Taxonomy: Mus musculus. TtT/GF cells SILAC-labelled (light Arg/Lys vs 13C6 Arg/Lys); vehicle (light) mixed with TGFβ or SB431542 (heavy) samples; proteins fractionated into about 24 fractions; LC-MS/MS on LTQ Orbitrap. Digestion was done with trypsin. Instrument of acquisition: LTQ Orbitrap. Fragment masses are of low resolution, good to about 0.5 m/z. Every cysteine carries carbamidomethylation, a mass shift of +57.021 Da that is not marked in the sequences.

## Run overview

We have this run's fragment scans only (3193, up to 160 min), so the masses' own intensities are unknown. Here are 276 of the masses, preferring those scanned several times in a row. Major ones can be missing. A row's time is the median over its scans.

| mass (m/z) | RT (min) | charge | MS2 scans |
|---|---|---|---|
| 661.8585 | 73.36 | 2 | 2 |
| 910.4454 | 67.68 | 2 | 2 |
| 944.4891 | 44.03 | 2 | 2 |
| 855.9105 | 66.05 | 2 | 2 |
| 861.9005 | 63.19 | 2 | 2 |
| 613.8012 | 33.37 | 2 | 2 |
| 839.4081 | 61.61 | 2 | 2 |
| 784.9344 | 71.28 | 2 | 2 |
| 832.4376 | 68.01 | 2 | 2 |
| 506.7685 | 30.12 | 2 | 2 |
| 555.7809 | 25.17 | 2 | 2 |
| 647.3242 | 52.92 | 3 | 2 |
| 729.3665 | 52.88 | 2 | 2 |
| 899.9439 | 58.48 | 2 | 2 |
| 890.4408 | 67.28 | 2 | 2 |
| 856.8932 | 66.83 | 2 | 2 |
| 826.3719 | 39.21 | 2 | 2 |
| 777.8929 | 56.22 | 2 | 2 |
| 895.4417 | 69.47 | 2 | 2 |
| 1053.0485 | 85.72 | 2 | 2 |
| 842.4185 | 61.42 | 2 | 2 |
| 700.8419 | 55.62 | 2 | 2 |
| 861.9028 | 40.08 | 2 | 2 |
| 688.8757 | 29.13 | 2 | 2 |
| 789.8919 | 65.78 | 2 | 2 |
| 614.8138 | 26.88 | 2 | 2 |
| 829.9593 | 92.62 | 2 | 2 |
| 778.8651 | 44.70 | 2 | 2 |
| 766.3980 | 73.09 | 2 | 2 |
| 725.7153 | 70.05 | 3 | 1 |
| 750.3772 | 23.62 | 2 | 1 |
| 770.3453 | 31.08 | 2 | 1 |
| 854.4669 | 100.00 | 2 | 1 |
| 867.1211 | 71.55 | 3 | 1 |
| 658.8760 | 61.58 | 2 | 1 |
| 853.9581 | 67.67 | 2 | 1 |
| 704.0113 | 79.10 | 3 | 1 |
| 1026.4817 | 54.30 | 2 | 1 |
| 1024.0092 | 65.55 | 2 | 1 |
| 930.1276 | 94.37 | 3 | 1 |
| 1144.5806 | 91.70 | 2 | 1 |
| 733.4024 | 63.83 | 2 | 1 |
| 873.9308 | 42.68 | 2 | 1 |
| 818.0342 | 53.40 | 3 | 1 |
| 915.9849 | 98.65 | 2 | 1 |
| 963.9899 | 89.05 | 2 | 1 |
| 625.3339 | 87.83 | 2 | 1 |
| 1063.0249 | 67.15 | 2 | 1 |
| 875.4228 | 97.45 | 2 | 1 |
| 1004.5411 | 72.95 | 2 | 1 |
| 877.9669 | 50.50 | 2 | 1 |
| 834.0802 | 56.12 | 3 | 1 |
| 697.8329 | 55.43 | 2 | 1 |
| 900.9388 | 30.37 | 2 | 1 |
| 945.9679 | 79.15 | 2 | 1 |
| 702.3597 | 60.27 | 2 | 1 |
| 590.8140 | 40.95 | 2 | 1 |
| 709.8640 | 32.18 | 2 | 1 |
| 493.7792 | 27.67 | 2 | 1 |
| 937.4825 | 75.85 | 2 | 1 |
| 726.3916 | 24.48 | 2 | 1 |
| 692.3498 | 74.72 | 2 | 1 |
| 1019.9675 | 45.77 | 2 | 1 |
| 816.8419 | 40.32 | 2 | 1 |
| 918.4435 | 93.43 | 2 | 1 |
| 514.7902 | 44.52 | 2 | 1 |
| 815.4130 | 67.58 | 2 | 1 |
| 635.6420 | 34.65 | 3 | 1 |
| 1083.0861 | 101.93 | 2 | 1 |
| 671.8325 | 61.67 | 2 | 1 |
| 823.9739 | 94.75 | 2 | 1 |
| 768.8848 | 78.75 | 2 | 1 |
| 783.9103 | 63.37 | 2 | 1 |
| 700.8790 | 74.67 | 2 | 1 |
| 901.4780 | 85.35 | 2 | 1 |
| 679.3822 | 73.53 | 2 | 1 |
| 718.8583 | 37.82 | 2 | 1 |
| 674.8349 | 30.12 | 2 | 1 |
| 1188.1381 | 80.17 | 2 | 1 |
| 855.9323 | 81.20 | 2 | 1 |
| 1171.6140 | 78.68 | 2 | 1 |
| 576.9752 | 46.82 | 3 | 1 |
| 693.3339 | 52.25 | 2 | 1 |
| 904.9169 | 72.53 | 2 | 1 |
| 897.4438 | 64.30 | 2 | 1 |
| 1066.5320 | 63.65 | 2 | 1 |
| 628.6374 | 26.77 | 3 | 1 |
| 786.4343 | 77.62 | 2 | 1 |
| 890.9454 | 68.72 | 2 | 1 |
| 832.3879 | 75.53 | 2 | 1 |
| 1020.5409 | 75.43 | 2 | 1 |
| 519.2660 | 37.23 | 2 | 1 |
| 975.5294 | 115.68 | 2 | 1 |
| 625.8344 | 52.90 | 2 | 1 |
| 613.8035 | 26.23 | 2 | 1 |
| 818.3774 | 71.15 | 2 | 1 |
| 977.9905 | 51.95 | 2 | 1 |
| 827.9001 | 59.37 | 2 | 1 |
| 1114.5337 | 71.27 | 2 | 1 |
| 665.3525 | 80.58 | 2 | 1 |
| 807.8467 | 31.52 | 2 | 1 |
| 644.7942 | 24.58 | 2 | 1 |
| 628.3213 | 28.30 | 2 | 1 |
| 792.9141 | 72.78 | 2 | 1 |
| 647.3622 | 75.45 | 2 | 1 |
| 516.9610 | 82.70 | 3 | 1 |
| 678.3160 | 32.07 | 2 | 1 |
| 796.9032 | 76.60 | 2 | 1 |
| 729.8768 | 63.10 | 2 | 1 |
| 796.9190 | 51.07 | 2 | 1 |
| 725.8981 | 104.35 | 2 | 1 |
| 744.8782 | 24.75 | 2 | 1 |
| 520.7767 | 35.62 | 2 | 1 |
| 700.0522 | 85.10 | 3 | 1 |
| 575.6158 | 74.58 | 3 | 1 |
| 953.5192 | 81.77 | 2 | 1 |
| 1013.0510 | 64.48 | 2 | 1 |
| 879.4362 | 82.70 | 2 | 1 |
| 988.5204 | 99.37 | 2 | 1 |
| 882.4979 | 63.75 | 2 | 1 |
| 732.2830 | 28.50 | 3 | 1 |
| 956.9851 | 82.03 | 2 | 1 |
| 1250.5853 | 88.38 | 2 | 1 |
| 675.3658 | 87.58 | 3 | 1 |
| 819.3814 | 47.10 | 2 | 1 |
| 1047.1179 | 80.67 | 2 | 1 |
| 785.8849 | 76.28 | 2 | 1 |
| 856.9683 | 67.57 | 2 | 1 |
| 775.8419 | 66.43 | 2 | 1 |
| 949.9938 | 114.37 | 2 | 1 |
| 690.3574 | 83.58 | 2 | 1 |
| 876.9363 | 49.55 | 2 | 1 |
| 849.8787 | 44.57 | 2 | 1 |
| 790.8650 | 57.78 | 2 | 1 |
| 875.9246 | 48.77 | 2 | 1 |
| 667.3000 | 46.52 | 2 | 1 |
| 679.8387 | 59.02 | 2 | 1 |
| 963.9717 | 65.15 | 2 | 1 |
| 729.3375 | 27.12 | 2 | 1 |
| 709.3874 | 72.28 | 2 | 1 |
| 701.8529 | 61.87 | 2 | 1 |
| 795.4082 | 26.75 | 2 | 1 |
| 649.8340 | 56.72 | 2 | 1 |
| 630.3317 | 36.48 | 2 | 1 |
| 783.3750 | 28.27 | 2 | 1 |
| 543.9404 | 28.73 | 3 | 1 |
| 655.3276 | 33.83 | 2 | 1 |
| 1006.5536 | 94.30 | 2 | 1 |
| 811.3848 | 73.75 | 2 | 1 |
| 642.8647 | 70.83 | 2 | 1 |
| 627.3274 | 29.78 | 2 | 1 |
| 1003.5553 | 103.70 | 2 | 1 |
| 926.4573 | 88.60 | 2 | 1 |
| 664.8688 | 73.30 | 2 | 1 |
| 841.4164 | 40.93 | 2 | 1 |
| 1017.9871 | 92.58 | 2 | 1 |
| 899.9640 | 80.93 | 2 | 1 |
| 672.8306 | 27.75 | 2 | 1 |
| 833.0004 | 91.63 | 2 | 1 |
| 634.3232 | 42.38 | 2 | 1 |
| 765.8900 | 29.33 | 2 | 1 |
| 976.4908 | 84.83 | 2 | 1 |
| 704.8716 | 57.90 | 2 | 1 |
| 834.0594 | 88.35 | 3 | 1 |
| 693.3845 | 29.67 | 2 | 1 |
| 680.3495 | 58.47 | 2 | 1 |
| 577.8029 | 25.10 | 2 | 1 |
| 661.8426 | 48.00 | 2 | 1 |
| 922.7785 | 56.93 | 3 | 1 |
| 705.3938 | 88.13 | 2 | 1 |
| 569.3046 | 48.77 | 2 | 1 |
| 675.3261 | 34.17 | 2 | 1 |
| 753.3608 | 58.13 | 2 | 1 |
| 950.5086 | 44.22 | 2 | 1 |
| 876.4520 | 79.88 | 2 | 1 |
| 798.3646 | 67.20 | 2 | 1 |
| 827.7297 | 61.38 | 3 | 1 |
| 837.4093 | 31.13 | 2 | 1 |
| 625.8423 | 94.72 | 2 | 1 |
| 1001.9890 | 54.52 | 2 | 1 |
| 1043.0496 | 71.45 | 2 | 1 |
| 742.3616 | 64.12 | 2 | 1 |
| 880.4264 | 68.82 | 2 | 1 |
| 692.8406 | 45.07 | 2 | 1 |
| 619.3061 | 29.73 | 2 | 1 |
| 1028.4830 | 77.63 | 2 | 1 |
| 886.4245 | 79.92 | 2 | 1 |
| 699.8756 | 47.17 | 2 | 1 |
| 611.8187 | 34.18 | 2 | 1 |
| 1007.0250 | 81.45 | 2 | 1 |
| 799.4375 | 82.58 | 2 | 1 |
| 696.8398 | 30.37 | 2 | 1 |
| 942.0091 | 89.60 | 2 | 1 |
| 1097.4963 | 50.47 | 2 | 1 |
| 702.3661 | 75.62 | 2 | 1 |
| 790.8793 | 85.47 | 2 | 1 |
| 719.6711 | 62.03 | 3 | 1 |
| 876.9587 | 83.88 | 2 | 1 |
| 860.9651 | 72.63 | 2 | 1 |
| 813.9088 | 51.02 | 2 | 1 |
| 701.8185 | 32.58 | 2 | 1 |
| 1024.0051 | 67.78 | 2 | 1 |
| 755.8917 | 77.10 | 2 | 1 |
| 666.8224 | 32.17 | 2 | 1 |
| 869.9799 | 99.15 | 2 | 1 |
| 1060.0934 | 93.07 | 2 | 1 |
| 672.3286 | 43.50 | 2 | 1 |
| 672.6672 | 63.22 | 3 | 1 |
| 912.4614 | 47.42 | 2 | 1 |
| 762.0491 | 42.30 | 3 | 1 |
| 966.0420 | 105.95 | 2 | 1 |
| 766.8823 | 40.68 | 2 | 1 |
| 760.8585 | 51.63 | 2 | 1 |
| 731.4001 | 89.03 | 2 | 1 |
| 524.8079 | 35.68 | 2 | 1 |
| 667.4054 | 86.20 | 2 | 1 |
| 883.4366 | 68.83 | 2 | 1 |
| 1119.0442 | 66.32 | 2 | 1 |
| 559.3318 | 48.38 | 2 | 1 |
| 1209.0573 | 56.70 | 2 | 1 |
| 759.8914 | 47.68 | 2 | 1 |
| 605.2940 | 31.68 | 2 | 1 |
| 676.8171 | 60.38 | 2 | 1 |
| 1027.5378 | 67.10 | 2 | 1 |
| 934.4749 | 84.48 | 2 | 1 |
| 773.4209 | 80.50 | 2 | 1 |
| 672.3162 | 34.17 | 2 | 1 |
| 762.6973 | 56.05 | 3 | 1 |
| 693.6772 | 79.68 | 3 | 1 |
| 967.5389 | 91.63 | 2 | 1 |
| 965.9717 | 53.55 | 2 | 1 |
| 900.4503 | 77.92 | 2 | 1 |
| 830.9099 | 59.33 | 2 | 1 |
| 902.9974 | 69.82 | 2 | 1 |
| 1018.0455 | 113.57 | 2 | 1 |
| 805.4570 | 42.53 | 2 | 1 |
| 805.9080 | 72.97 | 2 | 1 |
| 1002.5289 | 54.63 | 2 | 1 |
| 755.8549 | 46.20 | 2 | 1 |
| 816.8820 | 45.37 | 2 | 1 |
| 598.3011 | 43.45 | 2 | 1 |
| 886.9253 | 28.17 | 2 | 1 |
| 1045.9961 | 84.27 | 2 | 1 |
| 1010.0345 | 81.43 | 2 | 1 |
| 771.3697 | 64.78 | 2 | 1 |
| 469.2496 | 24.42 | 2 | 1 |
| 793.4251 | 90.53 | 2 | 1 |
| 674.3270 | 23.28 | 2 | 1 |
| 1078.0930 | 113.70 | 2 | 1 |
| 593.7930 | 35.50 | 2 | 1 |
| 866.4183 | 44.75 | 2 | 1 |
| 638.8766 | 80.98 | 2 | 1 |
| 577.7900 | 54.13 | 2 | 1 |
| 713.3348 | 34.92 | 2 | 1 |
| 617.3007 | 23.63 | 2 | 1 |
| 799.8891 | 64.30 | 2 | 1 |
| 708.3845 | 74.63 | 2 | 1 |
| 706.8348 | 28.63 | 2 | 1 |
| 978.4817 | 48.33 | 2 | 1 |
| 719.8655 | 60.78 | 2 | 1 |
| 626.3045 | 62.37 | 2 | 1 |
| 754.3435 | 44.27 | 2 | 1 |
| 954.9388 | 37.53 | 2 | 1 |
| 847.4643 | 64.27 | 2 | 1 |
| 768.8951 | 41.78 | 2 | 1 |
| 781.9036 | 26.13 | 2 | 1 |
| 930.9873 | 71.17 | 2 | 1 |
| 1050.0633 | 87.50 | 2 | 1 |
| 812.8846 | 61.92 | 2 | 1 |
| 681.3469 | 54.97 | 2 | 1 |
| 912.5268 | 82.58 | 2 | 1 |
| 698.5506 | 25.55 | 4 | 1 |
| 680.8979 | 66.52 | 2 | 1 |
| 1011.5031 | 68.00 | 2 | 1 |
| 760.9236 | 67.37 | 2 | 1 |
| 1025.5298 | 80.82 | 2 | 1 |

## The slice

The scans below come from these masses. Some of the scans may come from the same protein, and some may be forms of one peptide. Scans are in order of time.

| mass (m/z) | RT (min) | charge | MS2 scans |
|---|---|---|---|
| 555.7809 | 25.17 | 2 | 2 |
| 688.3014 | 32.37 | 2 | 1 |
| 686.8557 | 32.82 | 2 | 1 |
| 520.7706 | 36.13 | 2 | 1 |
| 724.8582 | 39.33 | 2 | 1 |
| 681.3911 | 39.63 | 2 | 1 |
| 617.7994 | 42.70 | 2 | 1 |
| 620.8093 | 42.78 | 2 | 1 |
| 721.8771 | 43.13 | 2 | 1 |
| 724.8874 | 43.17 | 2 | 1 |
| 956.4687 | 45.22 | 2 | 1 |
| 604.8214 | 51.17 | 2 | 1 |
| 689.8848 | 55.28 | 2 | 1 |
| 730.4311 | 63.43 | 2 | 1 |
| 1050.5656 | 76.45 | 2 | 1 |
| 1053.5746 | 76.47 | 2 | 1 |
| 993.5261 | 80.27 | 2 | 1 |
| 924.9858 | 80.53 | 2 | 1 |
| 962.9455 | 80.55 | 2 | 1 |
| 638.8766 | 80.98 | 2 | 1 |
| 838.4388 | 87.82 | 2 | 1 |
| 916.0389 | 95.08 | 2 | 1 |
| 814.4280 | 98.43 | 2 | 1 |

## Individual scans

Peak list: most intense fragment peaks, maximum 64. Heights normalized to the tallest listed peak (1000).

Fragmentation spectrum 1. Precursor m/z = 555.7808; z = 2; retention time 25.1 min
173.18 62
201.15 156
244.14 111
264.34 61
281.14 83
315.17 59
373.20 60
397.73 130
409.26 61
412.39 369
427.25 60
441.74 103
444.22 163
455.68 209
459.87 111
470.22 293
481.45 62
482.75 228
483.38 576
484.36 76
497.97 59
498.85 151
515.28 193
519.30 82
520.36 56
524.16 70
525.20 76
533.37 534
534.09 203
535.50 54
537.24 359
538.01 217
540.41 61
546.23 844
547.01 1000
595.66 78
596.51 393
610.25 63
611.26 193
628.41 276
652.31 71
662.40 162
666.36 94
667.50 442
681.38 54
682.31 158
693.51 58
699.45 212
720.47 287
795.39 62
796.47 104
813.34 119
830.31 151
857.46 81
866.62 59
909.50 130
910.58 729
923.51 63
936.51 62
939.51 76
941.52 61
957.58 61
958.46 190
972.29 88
Possible identities: {"AENEALAMQK[Label:13C(6)]": "confident"}
Source protein: B-cell receptor-associated protein 31 (Bcap31, Q61335)
Peak assignments:
173.18  a2
201.15  b2
264.34  y2-NH3
315.17  b3
412.39  y3
427.25  b4-NH3
444.22  b4
483.38  y4
484.36  y4 isotope
515.28  b5
547.01  precursor-H2O++
596.51  y5
628.41  b6
667.50  y6
681.38  b7-H2O
682.31  b7-NH3
699.45  b7
796.47  y7
910.58  y8
941.52  b9-NH3
958.46  b9

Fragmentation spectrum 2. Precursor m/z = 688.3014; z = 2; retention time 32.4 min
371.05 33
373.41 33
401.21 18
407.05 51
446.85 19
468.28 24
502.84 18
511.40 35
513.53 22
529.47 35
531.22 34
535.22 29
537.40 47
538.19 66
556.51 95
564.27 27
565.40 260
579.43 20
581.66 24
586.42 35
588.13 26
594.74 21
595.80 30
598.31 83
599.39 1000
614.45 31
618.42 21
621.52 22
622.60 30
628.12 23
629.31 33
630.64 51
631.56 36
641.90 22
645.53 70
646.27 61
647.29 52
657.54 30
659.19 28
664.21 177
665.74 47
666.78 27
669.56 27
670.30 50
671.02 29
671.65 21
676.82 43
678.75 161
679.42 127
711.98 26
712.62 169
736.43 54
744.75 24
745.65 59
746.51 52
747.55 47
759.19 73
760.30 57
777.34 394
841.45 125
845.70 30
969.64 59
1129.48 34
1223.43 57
Possible identities: {"MDCQEIPEGYK[Label:13C(6)]": "confident"}
Source protein: Filamin-B (Flnb, Q80X90)
Peak assignments:
373.41  y3
407.05  b3
535.22  b4
556.51  y9-H2O++
565.40  y9++
599.39  y5
646.27  b5-H2O
664.21  b5
679.42  precursor-H2O++
712.62  y6
777.34  b6
841.45  y7
969.64  y8
1129.48  y9
1223.43  b10

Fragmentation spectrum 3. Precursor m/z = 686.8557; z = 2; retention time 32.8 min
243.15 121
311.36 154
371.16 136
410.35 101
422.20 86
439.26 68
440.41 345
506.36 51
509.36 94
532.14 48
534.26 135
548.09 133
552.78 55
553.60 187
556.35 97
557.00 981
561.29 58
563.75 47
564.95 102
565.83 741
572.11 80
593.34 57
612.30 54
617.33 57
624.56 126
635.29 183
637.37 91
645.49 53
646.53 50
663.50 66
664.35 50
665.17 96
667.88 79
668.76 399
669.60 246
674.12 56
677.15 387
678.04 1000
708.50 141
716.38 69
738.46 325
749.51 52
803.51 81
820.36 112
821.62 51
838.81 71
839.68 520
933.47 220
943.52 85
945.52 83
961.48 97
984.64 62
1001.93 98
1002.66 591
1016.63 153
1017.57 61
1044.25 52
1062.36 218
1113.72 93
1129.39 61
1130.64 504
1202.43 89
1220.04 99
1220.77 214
Possible identities: {"LEQYTNAIEGTK[Label:13C(6)]": "confident"}
Source protein: Caldesmon 1 (Cald1, E9QA16)
Peak assignments:
243.15  b2
311.36  y3
371.16  b3
422.20  y4-H2O
440.41  y4
506.36  a4
534.26  b4
553.60  y5
557.00  y10-H2O++
565.83  y10++
617.33  b5-H2O
624.56  y6
635.29  b5
678.04  precursor-H2O++
738.46  y7
749.51  b6
803.51  b7-NH3
820.36  b7
821.62  y8-H2O
839.68  y8
933.47  b8
984.64  y9-H2O
1002.66  y9
1062.36  b9
1130.64  y10
1220.77  b11

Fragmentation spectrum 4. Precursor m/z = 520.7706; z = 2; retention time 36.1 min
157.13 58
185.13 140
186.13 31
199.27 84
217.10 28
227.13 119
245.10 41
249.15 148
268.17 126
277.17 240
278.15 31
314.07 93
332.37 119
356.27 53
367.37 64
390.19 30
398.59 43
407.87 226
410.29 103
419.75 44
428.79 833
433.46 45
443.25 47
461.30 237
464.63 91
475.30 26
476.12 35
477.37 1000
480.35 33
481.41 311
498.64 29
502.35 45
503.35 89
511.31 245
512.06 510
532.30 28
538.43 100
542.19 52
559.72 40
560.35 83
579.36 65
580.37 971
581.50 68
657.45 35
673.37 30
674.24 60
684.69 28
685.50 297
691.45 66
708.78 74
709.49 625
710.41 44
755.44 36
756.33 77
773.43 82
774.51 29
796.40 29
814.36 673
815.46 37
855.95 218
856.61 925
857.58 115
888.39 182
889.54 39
Possible identities: {"SPFEVNVDK[Label:13C(6)]": "confident"}
Source protein: Filamin-B (Flnb, Q80X90)
Peak assignments:
157.13  a2
185.13  b2
268.17  y2
314.07  b3-H2O
332.37  b3
367.37  y3
428.79  y7++
443.25  b4-H2O
461.30  b4
477.37  y8++
481.41  y4
512.06  precursor-H2O++
560.35  b5
580.37  y5
581.50  y5 isotope
657.45  b6-NH3
691.45  y6-H2O
709.49  y6
710.41  y6 isotope
755.44  b7-H2O
773.43  b7
774.51  b7 isotope
856.61  y7
857.58  y7 isotope
888.39  b8
889.54  b8 isotope

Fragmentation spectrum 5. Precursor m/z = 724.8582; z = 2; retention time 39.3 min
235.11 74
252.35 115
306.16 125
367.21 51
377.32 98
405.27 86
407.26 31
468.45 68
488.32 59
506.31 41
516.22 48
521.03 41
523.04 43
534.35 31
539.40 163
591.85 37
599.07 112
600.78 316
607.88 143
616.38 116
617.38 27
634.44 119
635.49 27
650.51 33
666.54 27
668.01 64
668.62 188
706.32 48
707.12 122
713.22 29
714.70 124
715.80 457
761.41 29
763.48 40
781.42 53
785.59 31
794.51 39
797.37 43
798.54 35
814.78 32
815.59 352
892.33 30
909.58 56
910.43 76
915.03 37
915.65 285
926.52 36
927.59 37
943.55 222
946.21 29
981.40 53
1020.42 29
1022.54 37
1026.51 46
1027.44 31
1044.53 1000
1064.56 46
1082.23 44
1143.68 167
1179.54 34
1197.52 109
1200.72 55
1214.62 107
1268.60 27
Possible identities: {"YAAVTQFEATDAR[Label:13C(6)]": "confident"}
Source protein: Puromycin-sensitive aminopeptidase (Npepps, Q11011)
Peak assignments:
252.35  y2
306.16  b3
367.21  y3
377.32  a4
405.27  b4
468.45  y4
488.32  b5-H2O
506.31  b5
523.04  y9++
539.40  y5
599.07  y11-H2O++
607.88  y11++
616.38  b6-H2O
634.44  b6
635.49  b6 isotope
650.51  y6-H2O
668.62  y6
715.80  precursor-H2O++
763.48  b7-H2O
781.42  b7
797.37  y7-H2O
815.59  y7
910.43  b8
926.52  y8-NH3
943.55  y8
981.40  b9
1026.51  y9-H2O
1027.44  y9-H2O isotope
1044.53  y9
1064.56  b10-H2O
1143.68  y10
1179.54  b11-H2O
1197.52  b11
1214.62  y11

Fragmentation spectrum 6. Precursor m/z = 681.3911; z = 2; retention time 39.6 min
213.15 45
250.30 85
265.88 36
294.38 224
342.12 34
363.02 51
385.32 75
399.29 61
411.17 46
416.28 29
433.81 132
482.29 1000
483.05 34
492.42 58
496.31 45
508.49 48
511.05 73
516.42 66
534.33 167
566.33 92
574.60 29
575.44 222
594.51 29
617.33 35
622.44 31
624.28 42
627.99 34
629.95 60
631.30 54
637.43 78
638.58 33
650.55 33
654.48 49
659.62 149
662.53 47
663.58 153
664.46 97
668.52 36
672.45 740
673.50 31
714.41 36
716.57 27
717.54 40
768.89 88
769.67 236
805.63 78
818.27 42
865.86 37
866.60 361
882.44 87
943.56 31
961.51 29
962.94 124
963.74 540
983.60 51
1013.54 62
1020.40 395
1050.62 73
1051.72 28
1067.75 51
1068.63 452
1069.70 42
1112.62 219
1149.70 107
Possible identities: {"LVEGPPPPPEVPK[Label:13C(6)]": "confident"}
Source protein: Large ribosomal subunit protein uL22m (Mrpl22, Q8BU88)
Peak assignments:
213.15  b2
250.30  y2
385.32  y7++
399.29  b4
433.81  y8++
482.29  y9++
496.31  b5
511.05  y10++
566.33  y11-H2O++
575.44  y5 or b6-H2O
654.48  y6-H2O
769.67  y7
866.60  y8
963.74  y9
1013.54  b10
1112.62  b11
1149.70  y11

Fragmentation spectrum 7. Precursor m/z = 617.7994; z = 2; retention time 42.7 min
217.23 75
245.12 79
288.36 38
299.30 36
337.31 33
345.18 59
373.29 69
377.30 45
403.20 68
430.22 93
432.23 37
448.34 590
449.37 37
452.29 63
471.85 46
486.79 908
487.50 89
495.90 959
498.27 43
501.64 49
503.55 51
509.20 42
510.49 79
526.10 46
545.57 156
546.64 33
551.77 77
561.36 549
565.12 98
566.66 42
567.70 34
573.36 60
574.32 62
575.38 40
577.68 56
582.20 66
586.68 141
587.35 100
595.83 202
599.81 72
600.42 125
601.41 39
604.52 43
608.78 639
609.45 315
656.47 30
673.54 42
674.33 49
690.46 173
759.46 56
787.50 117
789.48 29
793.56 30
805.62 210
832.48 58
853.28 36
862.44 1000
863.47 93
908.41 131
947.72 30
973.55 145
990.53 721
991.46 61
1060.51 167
Possible identities: {"LMQGDEICLR": "confident"}
Source protein: Regulator of nonsense transcripts 1 (Upf1, Q9EPU0)
Peak assignments:
217.23  a2
245.12  b2
288.36  y2
345.18  a3
373.29  b3
430.22  b4
448.34  y3
449.37  y3 isotope
495.90  y8++
561.36  y4
608.78  precursor-H2O++
656.47  b6-H2O
674.33  b6
690.46  y5
759.46  a7
787.50  b7
805.62  y6
862.44  y7
863.47  y7 isotope
973.55  y8-NH3
990.53  y8
991.46  y8 isotope
1060.51  b9

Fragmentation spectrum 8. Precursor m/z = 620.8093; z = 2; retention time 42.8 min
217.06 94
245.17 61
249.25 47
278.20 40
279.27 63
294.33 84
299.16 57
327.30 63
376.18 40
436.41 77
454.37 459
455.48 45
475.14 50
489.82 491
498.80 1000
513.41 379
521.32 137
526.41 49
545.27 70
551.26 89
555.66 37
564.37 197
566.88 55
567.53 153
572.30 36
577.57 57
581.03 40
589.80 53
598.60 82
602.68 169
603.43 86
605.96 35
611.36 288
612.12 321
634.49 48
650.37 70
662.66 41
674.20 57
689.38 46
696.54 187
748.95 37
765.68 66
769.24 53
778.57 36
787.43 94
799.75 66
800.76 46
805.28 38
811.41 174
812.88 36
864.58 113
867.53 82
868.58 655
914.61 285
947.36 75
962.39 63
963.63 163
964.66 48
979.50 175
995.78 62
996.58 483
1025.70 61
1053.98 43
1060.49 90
Compared with scan 7, this peptide measures about 6.02 Da heavier. Shared peaks include scan 7's b2, b7 and b9. Moved by the same mass: scan 7's y2 to 294.33, y3 to 454.37, y4 to 567.53, y5 to 696.54, y6 to 811.41.
Possible identities: {"LMQGDEICLR[Label:13C(6)]": "confident"}
Source protein: Regulator of nonsense transcripts 1 (Upf1, Q9EPU0)
Peak assignments:
217.06  a2
245.17  b2
294.33  y2
436.41  y3-H2O
454.37  y3
455.48  y3 isotope
489.82  y8-H2O++
498.80  y8++
545.27  b5
564.37  y9++
567.53  y4
612.12  precursor-H2O++
696.54  y5
787.43  b7
811.41  y6
868.58  y7
947.36  b8
979.50  y8-NH3
996.58  y8
1060.49  b9

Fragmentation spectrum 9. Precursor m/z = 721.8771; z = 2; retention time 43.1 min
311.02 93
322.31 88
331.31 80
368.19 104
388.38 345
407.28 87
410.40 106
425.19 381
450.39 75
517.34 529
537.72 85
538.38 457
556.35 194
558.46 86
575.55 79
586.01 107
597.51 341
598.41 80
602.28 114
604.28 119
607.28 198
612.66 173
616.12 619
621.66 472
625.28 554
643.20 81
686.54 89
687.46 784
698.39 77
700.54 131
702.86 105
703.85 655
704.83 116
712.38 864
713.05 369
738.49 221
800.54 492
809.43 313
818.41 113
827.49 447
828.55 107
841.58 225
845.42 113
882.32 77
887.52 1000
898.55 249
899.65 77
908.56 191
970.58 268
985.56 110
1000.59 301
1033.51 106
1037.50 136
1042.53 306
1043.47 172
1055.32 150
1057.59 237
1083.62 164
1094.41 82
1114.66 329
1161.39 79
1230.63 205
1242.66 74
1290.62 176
Possible identities: {"EAGAGGLSIAVEGPSK": "confident"}
Source protein: Filamin-B (Flnb, Q80X90) (or a close relative)
Peak assignments:
331.31  y3
368.19  b5-H2O
388.38  y4
425.19  b6-H2O
517.34  y5
538.38  b7-H2O
556.35  b7
687.46  y7
712.38  precursor-H2O++
738.49  b9-H2O
800.54  y8
809.43  b10-H2O
827.49  b10
828.55  b10 isotope
887.52  y9
898.55  a11
908.56  b11-H2O
1000.59  y10
1037.50  b12-H2O
1057.59  y11
1114.66  y12
1242.66  y14

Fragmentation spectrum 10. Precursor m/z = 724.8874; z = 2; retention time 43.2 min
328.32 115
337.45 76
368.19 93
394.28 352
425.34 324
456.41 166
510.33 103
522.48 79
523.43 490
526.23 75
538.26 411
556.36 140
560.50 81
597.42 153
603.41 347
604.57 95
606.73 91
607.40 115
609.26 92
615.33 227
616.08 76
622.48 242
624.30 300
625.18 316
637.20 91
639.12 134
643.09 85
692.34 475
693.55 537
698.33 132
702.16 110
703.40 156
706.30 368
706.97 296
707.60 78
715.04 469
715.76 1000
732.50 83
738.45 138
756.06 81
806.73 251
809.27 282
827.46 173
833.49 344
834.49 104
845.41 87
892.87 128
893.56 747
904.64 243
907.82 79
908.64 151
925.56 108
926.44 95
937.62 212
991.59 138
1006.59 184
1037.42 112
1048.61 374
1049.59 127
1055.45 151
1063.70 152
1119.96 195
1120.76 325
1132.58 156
Against scan 9, this peptide measures about 6.02 Da heavier. The peaks in common include scan 9's b7 and b10. Shifted by that mass: scan 9's y3 to 337.45, y4 to 394.28, y5 to 523.43, y7 to 693.55, y8 to 806.73.
Possible identities: {"EAGAGGLSIAVEGPSK[Label:13C(6)]": "confident"}
Source protein: Filamin-B (Flnb, Q80X90) (or a close relative)
Peak assignments:
337.45  y3
368.19  b5-H2O
394.28  y4
425.34  b6-H2O
523.43  y5
538.26  b7-H2O
556.36  b7
622.48  y6
625.18  y14++
693.55  y7
715.76  precursor-H2O++
738.45  b9-H2O
806.73  y8
827.46  b10
893.56  y9
908.64  b11-H2O
1006.59  y10
1063.70  y11
1120.76  y12

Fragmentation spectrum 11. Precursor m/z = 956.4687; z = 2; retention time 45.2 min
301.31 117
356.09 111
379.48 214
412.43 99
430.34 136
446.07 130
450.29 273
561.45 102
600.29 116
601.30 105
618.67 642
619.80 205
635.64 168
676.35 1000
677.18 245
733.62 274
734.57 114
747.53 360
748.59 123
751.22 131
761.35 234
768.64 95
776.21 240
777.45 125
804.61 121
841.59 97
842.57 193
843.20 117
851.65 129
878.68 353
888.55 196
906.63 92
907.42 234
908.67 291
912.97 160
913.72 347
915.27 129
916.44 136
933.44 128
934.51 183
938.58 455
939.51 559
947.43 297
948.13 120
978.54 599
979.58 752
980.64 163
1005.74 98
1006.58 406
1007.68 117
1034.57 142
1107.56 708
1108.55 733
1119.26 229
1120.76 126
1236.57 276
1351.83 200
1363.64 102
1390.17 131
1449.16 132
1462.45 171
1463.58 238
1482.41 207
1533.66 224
Possible identities: {"EVYMGNVIQGGEGQAPTR[Label:13C(6)]": "confident"}
Source protein: Acetyl-CoA acetyltransferase, mitochondrial (Acat1, Q8QZT1)
Peak assignments:
379.48  y3
450.29  y4
635.64  y6
676.35  b6-H2O
776.21  b7-NH3
842.57  y16++
878.68  y9
888.55  b8-H2O
906.63  b8
947.43  precursor-H2O++
1006.58  y10
1007.68  y10 isotope
1034.57  b9
1533.66  b15

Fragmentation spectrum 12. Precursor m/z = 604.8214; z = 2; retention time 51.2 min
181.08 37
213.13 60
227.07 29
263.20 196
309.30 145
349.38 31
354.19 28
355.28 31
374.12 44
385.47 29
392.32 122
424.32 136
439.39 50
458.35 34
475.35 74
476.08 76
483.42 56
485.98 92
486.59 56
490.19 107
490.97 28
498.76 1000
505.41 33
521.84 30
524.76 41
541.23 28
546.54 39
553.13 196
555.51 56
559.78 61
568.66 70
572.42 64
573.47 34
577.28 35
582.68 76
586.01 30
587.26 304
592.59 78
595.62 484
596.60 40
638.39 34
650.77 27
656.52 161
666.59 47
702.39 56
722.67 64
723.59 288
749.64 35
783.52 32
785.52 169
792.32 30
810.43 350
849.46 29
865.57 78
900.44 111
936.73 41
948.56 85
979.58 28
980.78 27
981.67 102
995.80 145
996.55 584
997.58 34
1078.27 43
Possible identities: {"VLWSGLEDQR[Label:13C(6)]": "confident"}
Source protein: Integrin alpha-3 (Itga3, Q62470)
Peak assignments:
181.08  y1
213.13  b2
309.30  y2
424.32  y3
458.35  a4
498.76  y8++
553.13  y4
595.62  precursor-H2O++
638.39  b6-H2O
656.52  b6
723.59  y6
785.52  b7
810.43  y7
900.44  b8
979.58  y8-NH3
996.55  y8
997.58  y8 isotope

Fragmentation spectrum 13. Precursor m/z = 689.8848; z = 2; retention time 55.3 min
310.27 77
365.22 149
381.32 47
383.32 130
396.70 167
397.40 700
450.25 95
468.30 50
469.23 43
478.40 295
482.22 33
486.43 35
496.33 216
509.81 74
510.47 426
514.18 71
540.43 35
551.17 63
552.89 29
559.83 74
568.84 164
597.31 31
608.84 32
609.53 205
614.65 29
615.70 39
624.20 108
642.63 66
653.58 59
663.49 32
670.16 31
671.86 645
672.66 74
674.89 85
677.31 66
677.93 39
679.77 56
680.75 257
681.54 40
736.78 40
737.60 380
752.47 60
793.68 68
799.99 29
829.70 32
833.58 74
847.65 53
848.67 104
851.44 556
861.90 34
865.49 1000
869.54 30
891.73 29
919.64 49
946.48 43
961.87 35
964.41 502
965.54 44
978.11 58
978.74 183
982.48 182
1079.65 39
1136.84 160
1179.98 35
Possible identities: {"ELGTIQQVISER[Label:13C(6)]": "confident"}
Source protein: Collagen alpha-3(VI) chain (Col6a3, E9PWQ3)
Peak assignments:
310.27  y2
383.32  b4-H2O
397.40  y3
486.43  a5
496.33  b5-H2O
510.47  y4
540.43  y9++
568.84  y10++
609.53  y5
642.63  b6
737.60  y6
752.47  b7-H2O
847.65  y7-H2O
848.67  y7-NH3
865.49  y7
869.54  b8
978.74  y8
1136.84  y10

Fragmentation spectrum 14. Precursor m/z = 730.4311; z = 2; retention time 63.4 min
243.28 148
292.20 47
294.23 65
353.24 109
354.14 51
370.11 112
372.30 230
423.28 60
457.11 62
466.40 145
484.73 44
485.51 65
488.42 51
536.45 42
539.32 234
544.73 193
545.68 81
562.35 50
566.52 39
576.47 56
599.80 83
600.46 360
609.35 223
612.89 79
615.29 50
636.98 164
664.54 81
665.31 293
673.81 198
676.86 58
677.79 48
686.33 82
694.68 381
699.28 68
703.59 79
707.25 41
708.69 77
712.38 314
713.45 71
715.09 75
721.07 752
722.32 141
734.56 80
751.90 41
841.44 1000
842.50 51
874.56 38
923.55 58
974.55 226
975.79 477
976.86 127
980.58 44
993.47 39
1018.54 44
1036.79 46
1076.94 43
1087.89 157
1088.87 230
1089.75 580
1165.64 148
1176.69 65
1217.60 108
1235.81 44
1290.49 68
Possible identities: {"IEEIK[Label:13C(6)]DFLLTAR[Label:13C(6)]": "confident"}
Source protein: Large ribosomal subunit protein eL38 (Rpl38, Q9JJI8)
Peak assignments:
243.28  b2
353.24  y3
372.30  b3
466.40  y4
485.51  b4
488.42  y8++
600.46  y10-H2O++
609.35  y10++
708.69  y6-H2O
721.07  precursor-H2O++
734.56  b6
841.44  y7
842.50  y7 isotope
975.79  y8
976.86  y8 isotope
1088.87  y9
1089.75  b9-H2O
1217.60  y10

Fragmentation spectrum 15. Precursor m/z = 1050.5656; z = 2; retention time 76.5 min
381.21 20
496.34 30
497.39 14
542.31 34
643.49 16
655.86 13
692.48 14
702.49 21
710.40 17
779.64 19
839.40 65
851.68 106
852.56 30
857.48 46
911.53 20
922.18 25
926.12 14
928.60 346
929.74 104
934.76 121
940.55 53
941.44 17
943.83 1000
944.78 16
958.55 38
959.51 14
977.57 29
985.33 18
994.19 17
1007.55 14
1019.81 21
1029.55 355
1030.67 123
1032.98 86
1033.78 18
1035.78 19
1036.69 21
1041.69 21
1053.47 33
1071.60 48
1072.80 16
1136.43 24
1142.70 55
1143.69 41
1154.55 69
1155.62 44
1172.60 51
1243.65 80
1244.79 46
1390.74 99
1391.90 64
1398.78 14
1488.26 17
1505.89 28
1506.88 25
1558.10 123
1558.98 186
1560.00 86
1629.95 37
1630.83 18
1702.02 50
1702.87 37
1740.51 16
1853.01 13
Possible identities: {"LTPSPVDFTITPETLQNVK": "confident"}
Source protein: Vacuolar protein sorting-associated protein 26C (Vps26c, O35075)
Peak assignments:
381.21  b4-H2O
496.34  b5
702.49  y6
710.40  b7
839.40  b8-H2O
851.68  y15++
857.48  b8
928.60  y8
929.74  y8 isotope
934.76  y17-H2O++
940.55  b9-H2O
943.83  y17++
958.55  b9
959.51  b9 isotope
1029.55  y9
1030.67  y9 isotope
1041.69  precursor-H2O++
1053.47  b10-H2O
1071.60  b10
1142.70  y10
1143.69  y10 isotope
1154.55  b11-H2O
1172.60  b11
1243.65  y11
1244.79  y11 isotope
1390.74  y12
1391.90  y12 isotope
1398.78  b13
1505.89  y13
1506.88  y13 isotope
1702.02  y15
1702.87  y15 isotope

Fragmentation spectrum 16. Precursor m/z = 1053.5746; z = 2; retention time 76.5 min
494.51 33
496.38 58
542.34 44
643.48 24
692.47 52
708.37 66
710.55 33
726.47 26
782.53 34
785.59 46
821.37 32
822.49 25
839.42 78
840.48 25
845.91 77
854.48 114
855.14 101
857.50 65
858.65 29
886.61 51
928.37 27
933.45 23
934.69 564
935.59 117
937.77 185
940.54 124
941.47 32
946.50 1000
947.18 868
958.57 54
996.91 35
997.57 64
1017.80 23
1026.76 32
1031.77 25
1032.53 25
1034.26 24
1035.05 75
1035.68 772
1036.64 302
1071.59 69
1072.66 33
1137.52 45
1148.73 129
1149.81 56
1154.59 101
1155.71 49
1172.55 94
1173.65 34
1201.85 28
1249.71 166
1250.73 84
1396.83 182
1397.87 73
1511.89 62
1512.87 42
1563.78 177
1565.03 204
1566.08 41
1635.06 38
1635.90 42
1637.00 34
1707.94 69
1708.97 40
Against scan 15, the neutral mass is about 6.02 Da heavier. The peaks in common include scan 15's b5, b7, b8, b9, b10 and b11. Moved by the same mass: scan 15's y6 to 708.37, y8 to 934.69, y9 to 1035.68, y10 to 1148.73, y11 to 1249.71.
Possible identities: {"LTPSPVDFTITPETLQNVK[Label:13C(6)]": "confident"}
Source protein: Vacuolar protein sorting-associated protein 26C (Vps26c, O35075)
Peak assignments:
494.51  y4
496.38  b5
692.47  b7-H2O
708.37  y6
710.55  b7
839.42  b8-H2O
840.48  b8-H2O isotope
854.48  y15++
857.50  b8
858.65  b8 isotope
934.69  y8
935.59  y8 isotope
937.77  y17-H2O++
940.54  b9-H2O
941.47  b9-H2O isotope
946.50  y17++
958.57  b9
1035.68  y9
1036.64  y9 isotope
1071.59  b10
1072.66  b10 isotope
1148.73  y10
1149.81  y10 isotope
1154.59  b11-H2O
1155.71  b11-H2O isotope
1172.55  b11
1173.65  b11 isotope
1249.71  y11
1250.73  y11 isotope
1396.83  y12
1397.87  y12 isotope
1511.89  y13
1512.87  y13 isotope
1707.94  y15
1708.97  y15 isotope

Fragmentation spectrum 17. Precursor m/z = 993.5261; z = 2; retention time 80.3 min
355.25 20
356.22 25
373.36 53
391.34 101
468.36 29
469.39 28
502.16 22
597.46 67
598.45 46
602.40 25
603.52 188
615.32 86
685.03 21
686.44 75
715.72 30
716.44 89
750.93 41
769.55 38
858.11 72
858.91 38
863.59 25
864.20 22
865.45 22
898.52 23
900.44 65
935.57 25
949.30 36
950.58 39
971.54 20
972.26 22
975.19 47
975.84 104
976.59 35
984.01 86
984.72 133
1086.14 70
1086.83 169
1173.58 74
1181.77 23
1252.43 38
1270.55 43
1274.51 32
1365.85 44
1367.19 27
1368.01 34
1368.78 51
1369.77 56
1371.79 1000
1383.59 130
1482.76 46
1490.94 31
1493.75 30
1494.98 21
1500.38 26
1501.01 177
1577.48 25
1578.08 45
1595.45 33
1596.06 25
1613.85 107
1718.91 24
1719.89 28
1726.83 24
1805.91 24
Possible identities: {"QMIIEPTSPCLLPDPLR[Label:13C(6)]": "confident"}
Source protein: Mitochondrial import inner membrane translocase subunit TIM50 (Timm50, Q9D880)
Peak assignments:
355.25  b3-H2O
356.22  b3-NH3
391.34  y3
468.36  b4-H2O
597.46  b5-H2O
603.52  y5
615.32  b5
686.44  y12++
716.44  y6
750.93  y13++
864.20  y15++
900.44  b8
971.54  y8-H2O
984.72  precursor-H2O++
1086.83  y9
1173.58  y10
1270.55  b11
1365.85  b12-H2O
1371.79  y12
1383.59  b12
1482.76  y13-H2O
1501.01  y13
1613.85  y14
1726.83  y15
1805.91  b16

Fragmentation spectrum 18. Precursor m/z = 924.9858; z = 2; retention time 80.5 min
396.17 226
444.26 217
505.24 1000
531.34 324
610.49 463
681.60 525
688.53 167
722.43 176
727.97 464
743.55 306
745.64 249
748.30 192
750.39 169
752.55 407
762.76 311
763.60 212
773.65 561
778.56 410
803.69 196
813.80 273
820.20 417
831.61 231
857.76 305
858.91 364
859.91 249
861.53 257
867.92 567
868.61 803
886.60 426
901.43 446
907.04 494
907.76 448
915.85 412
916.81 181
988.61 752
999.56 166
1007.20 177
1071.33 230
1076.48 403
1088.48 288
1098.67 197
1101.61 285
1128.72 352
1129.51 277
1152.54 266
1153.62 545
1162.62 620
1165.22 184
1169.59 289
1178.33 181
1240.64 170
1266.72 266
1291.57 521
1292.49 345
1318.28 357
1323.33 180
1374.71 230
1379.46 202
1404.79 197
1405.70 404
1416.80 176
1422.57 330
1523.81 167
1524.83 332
Possible identities: {"VYVADSLISSAGEGLFSK[Label:13C(6)]": "likely"}
Source protein: Histone-lysine N-methyltransferase SETD7 (Setd7, Q8VHL1), if the peptide is right
Peak assignments:
743.55  y7
748.30  b7
861.53  b8
901.43  y9
915.85  precursor-H2O++
988.61  y10
1088.48  b11-H2O
1101.61  y11
1416.80  y14

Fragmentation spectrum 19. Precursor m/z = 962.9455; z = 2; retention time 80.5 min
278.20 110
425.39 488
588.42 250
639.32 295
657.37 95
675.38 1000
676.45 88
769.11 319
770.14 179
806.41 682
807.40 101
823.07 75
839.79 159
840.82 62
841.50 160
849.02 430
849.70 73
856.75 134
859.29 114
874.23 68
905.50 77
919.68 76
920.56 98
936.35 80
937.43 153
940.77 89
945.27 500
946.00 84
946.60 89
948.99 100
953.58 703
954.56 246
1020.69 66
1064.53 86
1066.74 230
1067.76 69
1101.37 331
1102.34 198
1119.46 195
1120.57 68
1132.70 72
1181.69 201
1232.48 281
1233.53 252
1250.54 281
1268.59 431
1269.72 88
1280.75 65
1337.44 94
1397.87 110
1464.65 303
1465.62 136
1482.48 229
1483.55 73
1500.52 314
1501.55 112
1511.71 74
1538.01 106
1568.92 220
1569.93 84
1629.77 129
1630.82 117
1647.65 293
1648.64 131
Possible identities: {"EVQGNESDLFMSYFPR[Label:13C(6)]": "confident"}
Source protein: Macrophage-capping protein (Capg, P24452)
Peak assignments:
278.20  y2
425.39  y3
588.42  y4
639.32  b6-H2O
657.37  b6
675.38  y5
676.45  y5 isotope
806.41  y6
807.40  y6 isotope
841.50  b8-H2O
849.02  y14++
859.29  b8
936.35  y7-NH3
953.58  y7
954.56  y7 isotope
1066.74  y8
1067.76  y8 isotope
1101.37  b10-H2O
1102.34  b10-H2O isotope
1119.46  b10
1120.57  b10 isotope
1181.69  y9
1232.48  b11-H2O
1250.54  b11
1268.59  y10
1269.72  y10 isotope
1337.44  b12
1397.87  y11
1500.52  b13
1501.55  b13 isotope
1511.71  y12
1568.92  y13
1569.93  y13 isotope
1629.77  b14-H2O
1630.82  b14-H2O isotope
1647.65  b14
1648.64  b14 isotope

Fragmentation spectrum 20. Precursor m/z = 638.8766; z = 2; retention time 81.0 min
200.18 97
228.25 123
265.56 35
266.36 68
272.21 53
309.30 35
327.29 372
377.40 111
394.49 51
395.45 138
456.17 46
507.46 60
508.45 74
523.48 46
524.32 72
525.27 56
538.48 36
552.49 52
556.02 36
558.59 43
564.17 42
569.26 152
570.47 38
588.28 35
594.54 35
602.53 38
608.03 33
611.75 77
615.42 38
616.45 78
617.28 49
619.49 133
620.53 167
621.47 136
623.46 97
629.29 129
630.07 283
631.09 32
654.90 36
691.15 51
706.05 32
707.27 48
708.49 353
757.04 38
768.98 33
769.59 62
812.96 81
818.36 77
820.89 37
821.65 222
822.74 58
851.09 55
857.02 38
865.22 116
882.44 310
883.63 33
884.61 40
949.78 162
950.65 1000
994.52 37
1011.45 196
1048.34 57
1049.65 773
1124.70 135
Possible identities: {"NLVELAELELK[Label:13C(6)]": "confident"}
Source protein: Sorting nexin-6 (Snx6, Q6P8X1)
Peak assignments:
200.18  a2
228.25  b2
266.36  y2
309.30  b3-H2O
327.29  b3
377.40  y3-H2O
395.45  y3
456.17  b4
508.45  y4
569.26  b5
619.49  y5-H2O
620.53  y5-NH3
623.46  b6-NH3
630.07  precursor-H2O++
708.49  y6
769.59  b7
821.65  y7
822.74  y7 isotope
882.44  b8
883.63  b8 isotope
950.65  y8
994.52  b9-NH3
1049.65  y9
1124.70  b10

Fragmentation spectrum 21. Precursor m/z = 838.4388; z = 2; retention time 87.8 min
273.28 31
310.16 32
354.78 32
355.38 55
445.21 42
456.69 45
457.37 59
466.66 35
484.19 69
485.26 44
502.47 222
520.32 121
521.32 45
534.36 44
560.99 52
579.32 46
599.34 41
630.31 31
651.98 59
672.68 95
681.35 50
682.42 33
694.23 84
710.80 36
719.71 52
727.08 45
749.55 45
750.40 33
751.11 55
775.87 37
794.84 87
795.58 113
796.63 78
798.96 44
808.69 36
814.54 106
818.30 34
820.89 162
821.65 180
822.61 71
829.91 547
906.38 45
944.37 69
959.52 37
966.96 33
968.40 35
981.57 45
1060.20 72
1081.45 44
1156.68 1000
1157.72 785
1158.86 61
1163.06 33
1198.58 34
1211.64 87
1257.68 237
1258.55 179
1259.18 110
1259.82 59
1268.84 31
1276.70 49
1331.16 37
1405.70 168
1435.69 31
Possible identities: {"TGLFTPDMAFETIVK[Label:13C(6)]": "possible"}
Source protein: Dynamin-1 (Dnm1, P39053), if the peptide is right
Peak assignments:
502.47  b5-H2O
520.32  b5
521.32  b5 isotope
599.34  b6-H2O
694.23  y12-H2O++
795.58  y7-H2O
1081.45  b10
1156.68  y10
1157.72  y10 isotope
1257.68  y11
1258.55  y11 isotope

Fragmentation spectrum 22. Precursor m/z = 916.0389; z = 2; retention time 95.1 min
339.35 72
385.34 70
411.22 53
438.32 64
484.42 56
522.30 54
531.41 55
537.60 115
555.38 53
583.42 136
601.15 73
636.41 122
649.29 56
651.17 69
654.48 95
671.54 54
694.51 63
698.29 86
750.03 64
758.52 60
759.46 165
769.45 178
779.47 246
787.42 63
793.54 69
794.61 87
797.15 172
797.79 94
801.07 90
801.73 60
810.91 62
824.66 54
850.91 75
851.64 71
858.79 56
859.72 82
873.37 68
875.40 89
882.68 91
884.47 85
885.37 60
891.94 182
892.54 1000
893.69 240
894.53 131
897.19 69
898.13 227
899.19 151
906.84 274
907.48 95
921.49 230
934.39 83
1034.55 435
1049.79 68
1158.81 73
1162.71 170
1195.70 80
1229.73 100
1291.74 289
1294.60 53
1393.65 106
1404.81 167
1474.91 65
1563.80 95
Possible identities: {"VLTILEQIPGMVVVADK[Label:13C(6)]": "confident"}
Source protein: Putative phospholipase B-like 2 (Plbd2, Q3TCN2)
Peak assignments:
339.35  y3
438.32  y4
522.30  b5-H2O
636.41  y6
759.46  y14++
769.45  a7
779.47  b7-H2O
801.07  y15-H2O++
824.66  y8
892.54  b8-H2O
893.69  b8-H2O isotope
906.84  precursor-H2O++
921.49  y9
1034.55  y10
1162.71  y11
1195.70  b11
1291.74  y12
1294.60  b12
1393.65  b13
1404.81  y13
1474.91  b14-H2O
1563.80  b15

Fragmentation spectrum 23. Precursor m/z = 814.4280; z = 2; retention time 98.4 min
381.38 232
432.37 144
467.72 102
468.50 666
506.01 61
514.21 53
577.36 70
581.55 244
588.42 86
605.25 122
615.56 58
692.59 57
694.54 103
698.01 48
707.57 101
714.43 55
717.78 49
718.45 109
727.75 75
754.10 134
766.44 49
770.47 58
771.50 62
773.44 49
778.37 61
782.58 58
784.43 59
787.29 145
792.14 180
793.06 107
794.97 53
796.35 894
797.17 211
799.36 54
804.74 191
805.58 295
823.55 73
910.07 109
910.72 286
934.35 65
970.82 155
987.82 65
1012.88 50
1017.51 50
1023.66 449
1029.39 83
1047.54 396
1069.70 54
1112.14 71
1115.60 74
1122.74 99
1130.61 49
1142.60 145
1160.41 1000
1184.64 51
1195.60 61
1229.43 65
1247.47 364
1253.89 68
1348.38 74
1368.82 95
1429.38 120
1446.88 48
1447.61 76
Possible identities: {"CVDMVISELISTVR[Label:13C(6)]": "confident"}
Source protein: Dynamin-1 (Dnm1, P39053)
Peak assignments:
381.38  y3
468.50  y4
577.36  a5
581.55  y5
605.25  b5
694.54  y6
718.45  b6
787.29  b7-H2O
823.55  y7
910.72  y8
934.35  b8
1023.66  y9
1029.39  b9-H2O
1047.54  b9
1122.74  y10
1142.60  b10-H2O
1160.41  b10
1247.47  b11
1253.89  y11
1368.82  y12
1447.61  b13

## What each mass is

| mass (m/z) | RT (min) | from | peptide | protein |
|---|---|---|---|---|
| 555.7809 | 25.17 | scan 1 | AENEALAMQK[Label:13C(6)] | Bcap31 |
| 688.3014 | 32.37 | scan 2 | MDCQEIPEGYK[Label:13C(6)] | Flnb |
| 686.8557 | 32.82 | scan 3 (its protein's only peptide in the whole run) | LEQYTNAIEGTK[Label:13C(6)] | Cald1 (rests on one peptide) |
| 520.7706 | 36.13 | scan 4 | SPFEVNVDK[Label:13C(6)] | Flnb |
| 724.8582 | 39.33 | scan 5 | YAAVTQFEATDAR[Label:13C(6)] | Npepps |
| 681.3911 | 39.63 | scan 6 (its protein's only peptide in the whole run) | LVEGPPPPPEVPK[Label:13C(6)] | Mrpl22 (rests on one peptide) |
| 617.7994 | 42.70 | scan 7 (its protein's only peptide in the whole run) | LMQGDEICLR | Upf1 (rests on one peptide) |
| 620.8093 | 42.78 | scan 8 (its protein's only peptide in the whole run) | LMQGDEICLR[Label:13C(6)] | Upf1 (rests on one peptide) |
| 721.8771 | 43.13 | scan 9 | EAGAGGLSIAVEGPSK | Flnb (or a close relative) |
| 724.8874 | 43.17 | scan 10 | EAGAGGLSIAVEGPSK[Label:13C(6)] | Flnb (or a close relative) |
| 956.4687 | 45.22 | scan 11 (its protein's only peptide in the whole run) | EVYMGNVIQGGEGQAPTR[Label:13C(6)] | Acat1 (rests on one peptide) |
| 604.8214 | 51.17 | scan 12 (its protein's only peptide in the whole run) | VLWSGLEDQR[Label:13C(6)] | Itga3 (rests on one peptide) |
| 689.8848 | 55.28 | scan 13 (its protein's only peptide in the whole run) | ELGTIQQVISER[Label:13C(6)] | Col6a3 (rests on one peptide) |
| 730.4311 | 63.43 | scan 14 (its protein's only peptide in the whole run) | IEEIK[Label:13C(6)]DFLLTAR[Label:13C(6)] | Rpl38 (rests on one peptide) |
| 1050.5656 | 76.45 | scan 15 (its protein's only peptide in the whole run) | LTPSPVDFTITPETLQNVK | Vps26c (rests on one peptide) |
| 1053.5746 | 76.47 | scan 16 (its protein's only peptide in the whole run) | LTPSPVDFTITPETLQNVK[Label:13C(6)] | Vps26c (rests on one peptide) |
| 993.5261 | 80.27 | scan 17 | QMIIEPTSPCLLPDPLR[Label:13C(6)] | Timm50 |
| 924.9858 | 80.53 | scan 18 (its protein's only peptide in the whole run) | VYVADSLISSAGEGLFSK[Label:13C(6)] (uncertain) | Setd7, if the peptide is right (rests on one peptide) |
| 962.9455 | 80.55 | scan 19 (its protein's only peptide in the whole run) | EVQGNESDLFMSYFPR[Label:13C(6)] | Capg (rests on one peptide) |
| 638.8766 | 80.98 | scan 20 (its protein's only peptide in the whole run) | NLVELAELELK[Label:13C(6)] | Snx6 (rests on one peptide) |
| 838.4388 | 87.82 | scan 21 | TGLFTPDMAFETIVK[Label:13C(6)] (only a guess) | Dnm1, if the peptide is right |
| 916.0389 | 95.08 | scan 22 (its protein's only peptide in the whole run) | VLTILEQIPGMVVVADK[Label:13C(6)] | Plbd2 (rests on one peptide) |
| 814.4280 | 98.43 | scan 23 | CVDMVISELISTVR[Label:13C(6)] | Dnm1 |

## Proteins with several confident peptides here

- Scans 2, 4, 9 and 10: 3 peptides of Filamin-B (Flnb, Q80X90). These scans cover residues 341-349, 2220-2235 and 2429-2439 of its 2602 residues. 1 of the peptides could also come from a close relative.